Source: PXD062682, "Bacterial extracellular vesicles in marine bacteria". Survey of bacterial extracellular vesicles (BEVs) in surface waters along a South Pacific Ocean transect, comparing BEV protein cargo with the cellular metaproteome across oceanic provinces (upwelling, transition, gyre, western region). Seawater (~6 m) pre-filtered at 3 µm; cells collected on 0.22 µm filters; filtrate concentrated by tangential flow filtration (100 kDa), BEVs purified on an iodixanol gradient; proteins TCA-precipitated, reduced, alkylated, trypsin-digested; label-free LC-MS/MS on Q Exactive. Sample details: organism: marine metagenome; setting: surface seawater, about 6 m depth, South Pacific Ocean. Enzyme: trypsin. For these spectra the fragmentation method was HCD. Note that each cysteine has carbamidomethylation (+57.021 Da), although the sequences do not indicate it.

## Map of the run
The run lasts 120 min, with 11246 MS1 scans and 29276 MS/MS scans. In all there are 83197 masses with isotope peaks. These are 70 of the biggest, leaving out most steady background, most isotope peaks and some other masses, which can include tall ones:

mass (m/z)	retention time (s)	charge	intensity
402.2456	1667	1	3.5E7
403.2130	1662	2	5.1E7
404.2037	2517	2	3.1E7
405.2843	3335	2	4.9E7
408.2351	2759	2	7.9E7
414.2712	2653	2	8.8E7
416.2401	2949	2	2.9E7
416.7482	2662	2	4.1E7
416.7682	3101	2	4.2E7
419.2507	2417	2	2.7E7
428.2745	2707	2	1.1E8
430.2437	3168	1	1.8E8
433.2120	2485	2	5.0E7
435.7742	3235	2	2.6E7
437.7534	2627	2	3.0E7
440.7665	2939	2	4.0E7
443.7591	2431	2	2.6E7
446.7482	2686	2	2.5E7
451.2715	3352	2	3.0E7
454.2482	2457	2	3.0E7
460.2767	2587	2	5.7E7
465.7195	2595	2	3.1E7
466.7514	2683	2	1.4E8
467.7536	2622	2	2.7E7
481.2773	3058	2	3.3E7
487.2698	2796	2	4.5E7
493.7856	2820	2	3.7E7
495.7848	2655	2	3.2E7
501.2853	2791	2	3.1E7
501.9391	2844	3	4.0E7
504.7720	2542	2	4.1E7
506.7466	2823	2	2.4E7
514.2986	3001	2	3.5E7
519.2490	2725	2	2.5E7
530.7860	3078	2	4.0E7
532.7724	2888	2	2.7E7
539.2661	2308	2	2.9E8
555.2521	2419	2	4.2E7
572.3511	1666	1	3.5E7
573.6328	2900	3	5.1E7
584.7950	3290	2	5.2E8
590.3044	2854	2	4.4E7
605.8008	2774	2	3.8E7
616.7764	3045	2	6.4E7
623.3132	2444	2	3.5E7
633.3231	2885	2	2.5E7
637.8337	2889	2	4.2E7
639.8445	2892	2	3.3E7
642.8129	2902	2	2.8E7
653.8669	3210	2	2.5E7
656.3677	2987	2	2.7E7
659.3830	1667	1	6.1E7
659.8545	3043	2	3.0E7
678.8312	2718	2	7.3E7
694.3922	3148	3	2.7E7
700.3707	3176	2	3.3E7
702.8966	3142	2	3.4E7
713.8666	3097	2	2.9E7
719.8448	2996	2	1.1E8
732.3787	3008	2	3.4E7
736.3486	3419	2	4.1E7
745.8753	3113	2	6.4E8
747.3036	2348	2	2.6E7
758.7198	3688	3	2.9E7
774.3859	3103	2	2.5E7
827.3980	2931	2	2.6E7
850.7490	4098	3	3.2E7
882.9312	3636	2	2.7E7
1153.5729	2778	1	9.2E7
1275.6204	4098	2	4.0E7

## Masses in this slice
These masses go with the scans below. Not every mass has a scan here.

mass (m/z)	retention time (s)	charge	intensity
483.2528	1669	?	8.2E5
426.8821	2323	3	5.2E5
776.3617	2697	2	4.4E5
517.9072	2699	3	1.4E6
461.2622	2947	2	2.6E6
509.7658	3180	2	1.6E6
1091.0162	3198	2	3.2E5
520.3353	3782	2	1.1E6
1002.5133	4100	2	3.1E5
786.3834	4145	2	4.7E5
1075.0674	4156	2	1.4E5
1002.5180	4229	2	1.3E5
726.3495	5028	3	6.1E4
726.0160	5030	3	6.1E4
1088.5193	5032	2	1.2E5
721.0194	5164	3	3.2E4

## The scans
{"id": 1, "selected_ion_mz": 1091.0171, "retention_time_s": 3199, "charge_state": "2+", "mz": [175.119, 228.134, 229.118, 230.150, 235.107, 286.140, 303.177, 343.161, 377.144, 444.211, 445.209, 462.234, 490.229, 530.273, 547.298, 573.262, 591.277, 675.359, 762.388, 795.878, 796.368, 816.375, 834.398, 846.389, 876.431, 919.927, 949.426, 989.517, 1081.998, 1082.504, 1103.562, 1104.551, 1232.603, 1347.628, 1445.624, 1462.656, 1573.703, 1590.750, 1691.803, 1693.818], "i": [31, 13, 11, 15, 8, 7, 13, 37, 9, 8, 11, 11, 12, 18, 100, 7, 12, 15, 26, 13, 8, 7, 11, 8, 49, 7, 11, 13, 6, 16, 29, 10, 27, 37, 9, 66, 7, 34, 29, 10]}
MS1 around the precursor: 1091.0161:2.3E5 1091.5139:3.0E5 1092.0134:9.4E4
Likeliest peptide: GGLDFTKDDENINSQPFQR [secure, 99%]
Peak identities:
* 175.119 = y1
* 228.134 = b3
* 229.118 = internal LD
* 230.150 = internal TK
* 286.140 = internal GLD
* 303.177 = y2
* 343.161 = b4
* 462.234 = a5
* 490.229 = b5
* 530.273 = y4-17
* 547.298 = y4
* 573.262 = b6-18
* 591.277 = b6
* 675.359 = y5
* 762.388 = y6
* 795.878 = y13^2+
* 834.398 = b8
* 876.431 = y7
* 949.426 = b9
* 989.517 = y8
* 1082.504 = prec-17^2+
* 1103.562 = y9
* 1232.603 = y10
* 1347.628 = y11
* 1445.624 = y12-17
* 1462.656 = y12
* 1590.750 = y13
* 1691.803 = y14

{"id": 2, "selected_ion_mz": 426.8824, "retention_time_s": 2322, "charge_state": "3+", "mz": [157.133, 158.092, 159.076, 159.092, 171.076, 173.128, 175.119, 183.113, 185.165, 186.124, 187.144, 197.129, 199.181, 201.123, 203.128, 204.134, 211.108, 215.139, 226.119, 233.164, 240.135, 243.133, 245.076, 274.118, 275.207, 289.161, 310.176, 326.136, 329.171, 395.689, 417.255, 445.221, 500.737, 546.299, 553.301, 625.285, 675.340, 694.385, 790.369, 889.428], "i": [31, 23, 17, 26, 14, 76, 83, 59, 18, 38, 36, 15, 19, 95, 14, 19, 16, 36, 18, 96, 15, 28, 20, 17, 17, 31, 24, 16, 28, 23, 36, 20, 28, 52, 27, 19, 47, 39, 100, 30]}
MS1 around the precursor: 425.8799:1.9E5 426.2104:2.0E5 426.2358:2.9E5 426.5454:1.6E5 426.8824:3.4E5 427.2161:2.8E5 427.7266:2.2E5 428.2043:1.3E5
Likeliest peptide: FIEVDEEKNR [secure, 99%]
Peak identities:
* 158.092 = y1-17
* 175.119 = y1
* 215.139 = internal IE-28
* 233.164 = a2
* 243.133 = internal IE
* 245.076 = internal DE
* 289.161 = y2
* 329.171 = y5-18^2+
* 395.689 = y6^2+
* 417.255 = y3
* 445.221 = y7^2+
* 500.737 = y8-18^2+
* 546.299 = y4
* 675.340 = y5
* 790.369 = y6
* 889.428 = y7

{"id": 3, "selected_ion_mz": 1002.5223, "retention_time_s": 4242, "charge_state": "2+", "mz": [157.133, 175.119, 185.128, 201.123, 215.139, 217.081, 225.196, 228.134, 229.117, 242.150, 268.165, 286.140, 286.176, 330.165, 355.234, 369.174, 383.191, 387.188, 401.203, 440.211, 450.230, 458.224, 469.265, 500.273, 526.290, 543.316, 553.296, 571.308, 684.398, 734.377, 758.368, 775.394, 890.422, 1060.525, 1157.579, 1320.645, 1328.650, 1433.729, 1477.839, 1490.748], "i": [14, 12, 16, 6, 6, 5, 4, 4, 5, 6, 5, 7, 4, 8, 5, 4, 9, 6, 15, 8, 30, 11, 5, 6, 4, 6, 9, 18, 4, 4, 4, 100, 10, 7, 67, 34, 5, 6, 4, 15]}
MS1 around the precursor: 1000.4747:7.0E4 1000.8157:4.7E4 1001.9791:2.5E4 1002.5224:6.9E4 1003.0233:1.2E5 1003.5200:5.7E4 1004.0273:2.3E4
Likeliest peptide: SIAEIGIYPAVDPLDSTSR [secure, 99%]
Peak identities:
* 157.133 = internal IA-28
* 175.119 = y1
* 185.128 = internal IA
* 201.123 = b2
* 229.117 = internal LD
* 268.165 = internal PAV
* 286.140 = internal AVD
* 383.191 = b4-18
* 401.203 = b4
* 450.230 = y4
* 543.316 = a6
* 553.296 = b6-18
* 571.308 = b6
* 684.398 = b7
* 758.368 = y7-17
* 775.394 = y7
* 890.422 = y8
* 1060.525 = y10
* 1157.579 = y11
* 1320.645 = y12
* 1433.729 = y13
* 1490.748 = y14

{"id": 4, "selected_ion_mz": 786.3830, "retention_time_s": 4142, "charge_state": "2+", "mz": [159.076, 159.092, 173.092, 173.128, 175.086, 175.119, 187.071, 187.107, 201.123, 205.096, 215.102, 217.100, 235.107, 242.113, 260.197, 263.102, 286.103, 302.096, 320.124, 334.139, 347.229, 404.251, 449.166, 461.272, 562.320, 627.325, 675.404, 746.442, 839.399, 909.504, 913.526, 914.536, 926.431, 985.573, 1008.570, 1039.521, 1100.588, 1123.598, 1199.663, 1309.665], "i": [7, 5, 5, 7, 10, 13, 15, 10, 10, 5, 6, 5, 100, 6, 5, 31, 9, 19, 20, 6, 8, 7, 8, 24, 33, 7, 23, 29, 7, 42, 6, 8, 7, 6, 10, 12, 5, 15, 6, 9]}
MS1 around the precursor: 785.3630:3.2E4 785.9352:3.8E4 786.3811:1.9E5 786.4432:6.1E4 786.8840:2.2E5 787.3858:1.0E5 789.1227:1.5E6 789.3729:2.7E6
Likeliest peptide: DFGEDVYALTGGSLK [secure, 99%]
Peak identities:
* 159.076 = internal TG
* 173.128 = internal SL-28
* 187.071 = internal GE
* 187.107 = internal DV-28
* 201.123 = internal SL
* 205.096 = internal FG
* 215.102 = internal DV
* 235.107 = a2
* 260.197 = y2
* 263.102 = b2
* 302.096 = internal GED
* 320.124 = b3
* 334.139 = internal FGE
* 347.229 = y3
* 404.251 = y4
* 449.166 = b4
* 461.272 = y5
* 562.320 = y6
* 675.404 = y7
* 746.442 = y8
* 909.504 = y9
* 1008.570 = y10
* 1123.598 = y11
* 1309.665 = y13

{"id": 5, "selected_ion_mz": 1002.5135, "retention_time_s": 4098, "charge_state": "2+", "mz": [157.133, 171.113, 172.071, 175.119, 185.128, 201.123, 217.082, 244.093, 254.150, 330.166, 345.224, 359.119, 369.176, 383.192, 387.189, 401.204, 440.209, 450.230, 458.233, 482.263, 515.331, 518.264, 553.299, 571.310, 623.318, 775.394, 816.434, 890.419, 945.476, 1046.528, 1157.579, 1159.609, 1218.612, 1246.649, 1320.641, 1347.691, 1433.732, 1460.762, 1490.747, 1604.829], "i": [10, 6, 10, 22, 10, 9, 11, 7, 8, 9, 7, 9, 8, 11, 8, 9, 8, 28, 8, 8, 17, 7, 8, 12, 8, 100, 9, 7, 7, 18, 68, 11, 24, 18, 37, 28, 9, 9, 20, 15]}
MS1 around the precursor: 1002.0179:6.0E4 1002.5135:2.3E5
Same precursor as scan 3, but 2 min earlier. Shared peaks include scan 3's y1, y4, y7, y8, y11, y12, y13 and y14.
Likeliest peptide: SIAEIGIYPAVDPLDSTSR [probable, 90%]
Peak identities:
* 157.133 = internal IA-28
* 171.113 = internal IG
* 175.119 = y1
* 185.128 = internal IA
* 201.123 = b2
* 254.150 = b3-18
* 383.192 = b4-18
* 401.204 = b4
* 450.230 = y4
* 553.299 = b6-18
* 571.310 = b6
* 775.394 = y7
* 890.419 = y8
* 1157.579 = y11
* 1320.641 = y12
* 1433.732 = y13
* 1490.747 = y14

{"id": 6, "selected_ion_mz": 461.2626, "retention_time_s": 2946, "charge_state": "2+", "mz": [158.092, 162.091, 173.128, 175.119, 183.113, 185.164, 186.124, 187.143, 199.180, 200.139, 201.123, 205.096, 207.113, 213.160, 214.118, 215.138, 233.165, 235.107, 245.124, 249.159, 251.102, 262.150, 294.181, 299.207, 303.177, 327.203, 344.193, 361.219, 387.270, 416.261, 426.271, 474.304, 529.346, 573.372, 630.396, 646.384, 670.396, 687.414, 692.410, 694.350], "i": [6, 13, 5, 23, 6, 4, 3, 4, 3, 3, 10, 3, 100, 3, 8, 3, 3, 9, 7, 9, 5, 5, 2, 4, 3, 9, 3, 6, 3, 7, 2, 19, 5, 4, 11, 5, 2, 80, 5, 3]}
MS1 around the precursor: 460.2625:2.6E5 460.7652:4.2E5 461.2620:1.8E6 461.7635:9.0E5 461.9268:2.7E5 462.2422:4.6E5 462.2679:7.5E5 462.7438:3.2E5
Likeliest peptide: SFGGVLVSR [secure, 99%]
Peak identities:
* 158.092 = y1-17
* 175.119 = y1
* 185.164 = internal VL-28
* 205.096 = internal FG
* 207.113 = a2
* 213.160 = internal VL
* 214.118 = internal GGV
* 235.107 = b2
* 245.124 = y2-17
* 262.150 = y2
* 327.203 = internal GGVL
* 344.193 = y3-17
* 361.219 = y3
* 474.304 = y4
* 573.372 = y5
* 630.396 = y6
* 687.414 = y7

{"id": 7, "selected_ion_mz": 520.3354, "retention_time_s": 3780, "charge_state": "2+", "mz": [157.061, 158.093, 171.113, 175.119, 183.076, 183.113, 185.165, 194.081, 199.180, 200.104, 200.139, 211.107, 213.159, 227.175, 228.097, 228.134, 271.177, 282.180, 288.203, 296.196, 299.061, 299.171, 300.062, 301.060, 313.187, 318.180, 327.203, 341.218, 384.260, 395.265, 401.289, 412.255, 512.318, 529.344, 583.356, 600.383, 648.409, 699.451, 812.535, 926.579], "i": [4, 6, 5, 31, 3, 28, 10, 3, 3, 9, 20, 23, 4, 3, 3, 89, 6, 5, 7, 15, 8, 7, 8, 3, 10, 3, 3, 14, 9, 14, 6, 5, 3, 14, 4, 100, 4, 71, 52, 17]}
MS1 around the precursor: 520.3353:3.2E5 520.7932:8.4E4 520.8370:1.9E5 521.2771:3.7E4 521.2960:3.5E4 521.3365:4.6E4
Likeliest peptide: LNLVAQLIR [secure, 99%]
Peak identities:
* 158.093 = y1-17
* 171.113 = internal VA
* 175.119 = y1
* 185.165 = internal LV-28
* 199.180 = internal LI-28
* 200.104 = internal AQ
* 200.139 = a2
* 211.107 = b2-17
* 213.159 = internal LV
* 227.175 = internal LI
* 228.134 = b2
* 271.177 = y2-17
* 288.203 = y2
* 299.171 = internal VAQ
* 313.187 = internal AQL
* 327.203 = internal NLV
* 341.218 = b3
* 384.260 = y3-17
* 401.289 = y3
* 412.255 = internal LVAQ
* 512.318 = y4-17
* 529.344 = y4
* 583.356 = y5-17
* 600.383 = y5
* 699.451 = y6
* 812.535 = y7
* 926.579 = y8

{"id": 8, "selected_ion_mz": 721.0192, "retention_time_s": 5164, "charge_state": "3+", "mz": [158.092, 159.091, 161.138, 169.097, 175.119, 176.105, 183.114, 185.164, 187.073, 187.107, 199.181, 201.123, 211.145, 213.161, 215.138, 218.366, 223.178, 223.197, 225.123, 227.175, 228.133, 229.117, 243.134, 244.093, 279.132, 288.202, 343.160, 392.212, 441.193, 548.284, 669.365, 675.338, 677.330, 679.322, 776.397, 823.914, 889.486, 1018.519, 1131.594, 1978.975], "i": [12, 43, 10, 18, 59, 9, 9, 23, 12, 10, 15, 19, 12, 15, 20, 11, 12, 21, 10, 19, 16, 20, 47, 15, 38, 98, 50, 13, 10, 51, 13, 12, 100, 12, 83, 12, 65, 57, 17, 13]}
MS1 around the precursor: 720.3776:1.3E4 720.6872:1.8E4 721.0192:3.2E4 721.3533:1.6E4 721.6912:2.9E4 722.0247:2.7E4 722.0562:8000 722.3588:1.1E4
Likeliest peptide: VDQVDDDELLELVEMEIR with an M+1 precursor [secure, 99%]
Peak identities:
* 158.092 = y1-17
* 175.119 = y1
* 185.164 = internal LV-28
* 187.107 = a2
* 199.181 = internal LL-28
* 201.123 = internal VE-28
* 213.161 = internal LV
* 215.138 = internal EL-28
* 225.123 = internal EL-18
* 227.175 = internal LL
* 228.133 = internal QV
* 229.117 = internal VE
* 243.134 = internal EL
* 244.093 = internal DQ
* 288.202 = y2
* 343.160 = b3
* 548.284 = y4
* 677.330 = y5
* 776.397 = y6
* 889.486 = y7
* 1018.519 = y8
* 1131.594 = y9

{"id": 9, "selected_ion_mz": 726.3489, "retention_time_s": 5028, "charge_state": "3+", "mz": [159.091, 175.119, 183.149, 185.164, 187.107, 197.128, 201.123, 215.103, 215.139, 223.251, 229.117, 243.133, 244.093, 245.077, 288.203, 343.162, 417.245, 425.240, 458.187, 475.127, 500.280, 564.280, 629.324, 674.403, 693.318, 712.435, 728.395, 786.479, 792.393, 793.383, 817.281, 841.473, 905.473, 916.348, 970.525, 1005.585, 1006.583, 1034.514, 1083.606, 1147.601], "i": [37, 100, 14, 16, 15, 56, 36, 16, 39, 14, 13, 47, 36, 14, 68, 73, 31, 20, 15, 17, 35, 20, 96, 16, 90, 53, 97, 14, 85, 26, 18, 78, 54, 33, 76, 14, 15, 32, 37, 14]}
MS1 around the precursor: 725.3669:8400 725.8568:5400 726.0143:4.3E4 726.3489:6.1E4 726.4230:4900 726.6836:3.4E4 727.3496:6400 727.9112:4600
Likeliest peptide: VDQVDDDELLELVEM(ox)EIR with an M+1 precursor [secure, 99%]
Peak identities:
* 175.119 = y1
* 187.107 = a2
* 215.103 = b2
* 288.203 = y2
* 343.162 = b3
* 417.245 = y3
* 458.187 = internal DQVD
* 475.127 = internal DDDE
* 500.280 = y4-64
* 564.280 = y4
* 629.324 = y5-64
* 693.318 = y5
* 728.395 = y6-64
* 792.393 = y6
* 841.473 = y7-64
* 905.473 = y7
* 916.348 = b8
* 970.525 = y8-64
* 1034.514 = y8
* 1083.606 = y9-64
* 1147.601 = y9

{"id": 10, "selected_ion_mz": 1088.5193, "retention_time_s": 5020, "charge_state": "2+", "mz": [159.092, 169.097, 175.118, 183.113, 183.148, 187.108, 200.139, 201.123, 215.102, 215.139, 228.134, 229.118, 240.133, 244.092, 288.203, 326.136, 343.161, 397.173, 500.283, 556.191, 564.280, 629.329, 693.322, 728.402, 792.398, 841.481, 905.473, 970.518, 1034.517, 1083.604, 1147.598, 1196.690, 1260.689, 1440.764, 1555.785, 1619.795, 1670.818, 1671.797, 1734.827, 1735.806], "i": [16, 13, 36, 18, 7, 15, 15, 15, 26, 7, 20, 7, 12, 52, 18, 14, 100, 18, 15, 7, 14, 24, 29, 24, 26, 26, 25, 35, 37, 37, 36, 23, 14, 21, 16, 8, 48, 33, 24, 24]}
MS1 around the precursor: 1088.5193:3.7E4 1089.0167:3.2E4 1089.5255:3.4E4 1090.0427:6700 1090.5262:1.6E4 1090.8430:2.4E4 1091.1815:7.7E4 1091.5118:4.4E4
Likeliest peptide: VDQVDDDELLELVEM(ox)EIR [secure, 99%]
Peak identities:
* 175.118 = y1
* 187.108 = a2
* 200.139 = internal QV-28
* 201.123 = internal VE-28
* 215.102 = b2
* 228.134 = internal QV
* 229.118 = internal VE
* 244.092 = internal DQ
* 288.203 = y2
* 326.136 = b3-17
* 343.161 = b3
* 500.283 = y4-64
* 564.280 = y4
* 629.329 = y5-64
* 693.322 = y5
* 792.398 = y6
* 841.481 = y7-64
* 905.473 = y7
* 970.518 = y8-64
* 1034.517 = y8
* 1083.604 = y9-64
* 1147.598 = y9
* 1196.690 = y10-64
* 1260.689 = y10
* 1440.764 = y12-64
* 1555.785 = y13-64
* 1619.795 = y13
* 1670.818 = y14-64
* 1734.827 = y14

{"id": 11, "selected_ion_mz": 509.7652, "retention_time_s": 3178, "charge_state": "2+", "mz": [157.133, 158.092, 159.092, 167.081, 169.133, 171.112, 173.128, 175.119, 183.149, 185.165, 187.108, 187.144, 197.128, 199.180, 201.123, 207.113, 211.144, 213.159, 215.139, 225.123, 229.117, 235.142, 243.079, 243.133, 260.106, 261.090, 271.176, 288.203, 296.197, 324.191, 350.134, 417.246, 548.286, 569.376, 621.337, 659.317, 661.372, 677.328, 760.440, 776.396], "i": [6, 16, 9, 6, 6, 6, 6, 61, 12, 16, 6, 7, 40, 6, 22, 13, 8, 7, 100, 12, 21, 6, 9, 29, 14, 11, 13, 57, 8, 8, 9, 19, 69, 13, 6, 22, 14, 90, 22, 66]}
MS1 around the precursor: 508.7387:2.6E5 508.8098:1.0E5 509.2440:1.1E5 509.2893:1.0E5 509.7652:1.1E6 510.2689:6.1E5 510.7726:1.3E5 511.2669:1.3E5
Likeliest peptide: ELVEMEIR [favoured, 65%]; or ELVEMELR [outside chance, 30%]
Peak identities under the best match:
* 158.092 = y1-17
* 175.119 = y1
* 185.165 = internal LV-28
* 201.123 = internal VE-28
* 213.159 = internal LV
* 215.139 = a2
* 225.123 = b2-18
* 229.117 = internal VE
* 243.079 = internal EM-18
* 243.133 = b2
* 261.090 = internal EM
* 271.176 = y2-17
* 288.203 = y2
* 324.191 = b3-18
* 417.246 = y3
* 548.286 = y4
* 659.317 = y5-18
* 677.328 = y5
* 776.396 = y6

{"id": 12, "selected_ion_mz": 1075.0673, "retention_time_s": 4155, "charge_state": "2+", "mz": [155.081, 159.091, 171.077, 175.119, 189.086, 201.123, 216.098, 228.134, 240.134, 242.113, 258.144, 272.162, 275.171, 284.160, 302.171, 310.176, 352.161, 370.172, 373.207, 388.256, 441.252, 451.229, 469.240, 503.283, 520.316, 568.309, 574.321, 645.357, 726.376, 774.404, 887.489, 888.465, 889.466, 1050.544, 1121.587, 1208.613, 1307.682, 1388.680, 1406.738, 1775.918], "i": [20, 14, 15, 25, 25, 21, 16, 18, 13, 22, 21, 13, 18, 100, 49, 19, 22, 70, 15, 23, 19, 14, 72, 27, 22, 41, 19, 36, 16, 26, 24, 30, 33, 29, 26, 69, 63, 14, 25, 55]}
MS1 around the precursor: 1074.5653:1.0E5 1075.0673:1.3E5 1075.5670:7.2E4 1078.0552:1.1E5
Likeliest peptide: TSLAPGSQVVSAYLEAADLQK with an M+1 precursor [secure, 99%]
Peak identities:
* 155.081 = internal PG
* 171.077 = b2-18
* 189.086 = b2
* 201.123 = internal SL
* 216.098 = internal SQ
* 228.134 = internal QV
* 242.113 = internal PGS
* 258.144 = y2-17
* 272.162 = internal SLA
* 275.171 = y2
* 284.160 = b3-18
* 302.171 = b3
* 370.172 = internal PGSQ
* 373.207 = b4
* 388.256 = y3
* 469.240 = internal PGSQV
* 503.283 = y4
* 568.309 = internal PGSQVV
* 574.321 = y5
* 645.357 = y6
* 774.404 = y7
* 887.489 = y8
* 888.465 = y17^2+
* 1050.544 = y9
* 1121.587 = y10
* 1208.613 = y11
* 1307.682 = y12
* 1406.738 = y13
* 1775.918 = y17

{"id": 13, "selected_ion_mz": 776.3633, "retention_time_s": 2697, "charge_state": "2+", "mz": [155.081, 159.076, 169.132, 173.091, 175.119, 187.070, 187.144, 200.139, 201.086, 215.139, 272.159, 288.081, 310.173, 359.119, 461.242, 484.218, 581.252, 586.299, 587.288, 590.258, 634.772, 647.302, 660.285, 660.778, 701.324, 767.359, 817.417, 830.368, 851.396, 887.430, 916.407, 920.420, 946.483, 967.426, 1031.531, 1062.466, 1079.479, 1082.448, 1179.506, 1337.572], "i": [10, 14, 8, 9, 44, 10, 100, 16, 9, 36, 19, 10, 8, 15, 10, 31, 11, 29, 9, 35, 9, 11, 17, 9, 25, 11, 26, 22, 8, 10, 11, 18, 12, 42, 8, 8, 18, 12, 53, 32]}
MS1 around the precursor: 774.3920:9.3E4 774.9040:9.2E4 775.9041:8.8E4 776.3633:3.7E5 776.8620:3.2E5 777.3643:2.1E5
Likeliest peptide: TIGTPDHEDTYFR [probable, 90%]
Peak identities:
* 159.076 = internal GT
* 175.119 = y1
* 187.144 = a2
* 215.139 = b2
* 272.159 = b3
* 484.218 = y7^2+
* 581.252 = y9-18^2+
* 586.299 = y4
* 590.258 = y9^2+
* 660.285 = y11-18^2+
* 660.778 = y11-17^2+
* 701.324 = y5
* 767.359 = prec-18^2+
* 830.368 = y6
* 851.396 = b8
* 967.426 = y7
* 1082.448 = y8
* 1179.506 = y9
* 1337.572 = y11

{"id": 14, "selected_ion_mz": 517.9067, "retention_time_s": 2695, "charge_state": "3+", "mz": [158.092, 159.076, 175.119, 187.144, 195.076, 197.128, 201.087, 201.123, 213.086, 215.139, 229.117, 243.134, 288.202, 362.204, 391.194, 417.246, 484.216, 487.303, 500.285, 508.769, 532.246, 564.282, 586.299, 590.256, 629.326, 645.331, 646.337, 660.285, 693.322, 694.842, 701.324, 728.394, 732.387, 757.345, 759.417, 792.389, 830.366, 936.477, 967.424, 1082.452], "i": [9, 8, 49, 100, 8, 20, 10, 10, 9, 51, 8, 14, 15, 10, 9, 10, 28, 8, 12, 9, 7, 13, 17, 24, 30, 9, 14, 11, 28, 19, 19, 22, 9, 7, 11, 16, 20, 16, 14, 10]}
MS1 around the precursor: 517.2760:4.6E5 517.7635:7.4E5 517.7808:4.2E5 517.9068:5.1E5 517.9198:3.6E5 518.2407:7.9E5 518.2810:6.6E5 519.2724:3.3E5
The same neutral mass as scan 13, in a different charge state and at about the same time. Shared peaks include that scan's y1, y4, y5, y6, y7, y7^2+, y8 and y9^2+.
Likeliest peptide: TIGTPDHEDTYFR [secure, 99%]
Peak identities:
* 158.092 = y1-17
* 159.076 = internal GT
* 175.119 = y1
* 187.144 = a2
* 197.128 = b2-18
* 213.086 = internal PD
* 215.139 = b2
* 484.216 = y7^2+
* 586.299 = y4
* 590.256 = y9^2+
* 660.285 = y11-18^2+
* 701.324 = y5
* 830.366 = y6
* 967.424 = y7
* 1082.452 = y8

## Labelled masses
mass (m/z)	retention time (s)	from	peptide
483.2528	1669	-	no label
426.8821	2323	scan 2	FIEVDEEKNR
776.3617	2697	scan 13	TIGTPDHEDTYFR
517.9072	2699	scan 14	TIGTPDHEDTYFR
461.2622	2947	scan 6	SFGGVLVSR
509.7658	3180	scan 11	ELVEMEIR (I or L uncertain)
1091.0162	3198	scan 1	GGLDFTKDDENINSQPFQR
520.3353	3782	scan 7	LNLVAQLIR
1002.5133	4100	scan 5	SIAEIGIYPAVDPLDSTSR
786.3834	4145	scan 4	DFGEDVYALTGGSLK
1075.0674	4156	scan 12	TSLAPGSQVVSAYLEAADLQK with an M+1 precursor
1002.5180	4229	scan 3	SIAEIGIYPAVDPLDSTSR
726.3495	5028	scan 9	VDQVDDDELLELVEM(ox)EIR with an M+1 precursor
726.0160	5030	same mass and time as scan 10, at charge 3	VDQVDDDELLELVEM(ox)EIR
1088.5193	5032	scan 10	VDQVDDDELLELVEM(ox)EIR
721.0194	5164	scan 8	VDQVDDDELLELVEMEIR with an M+1 precursor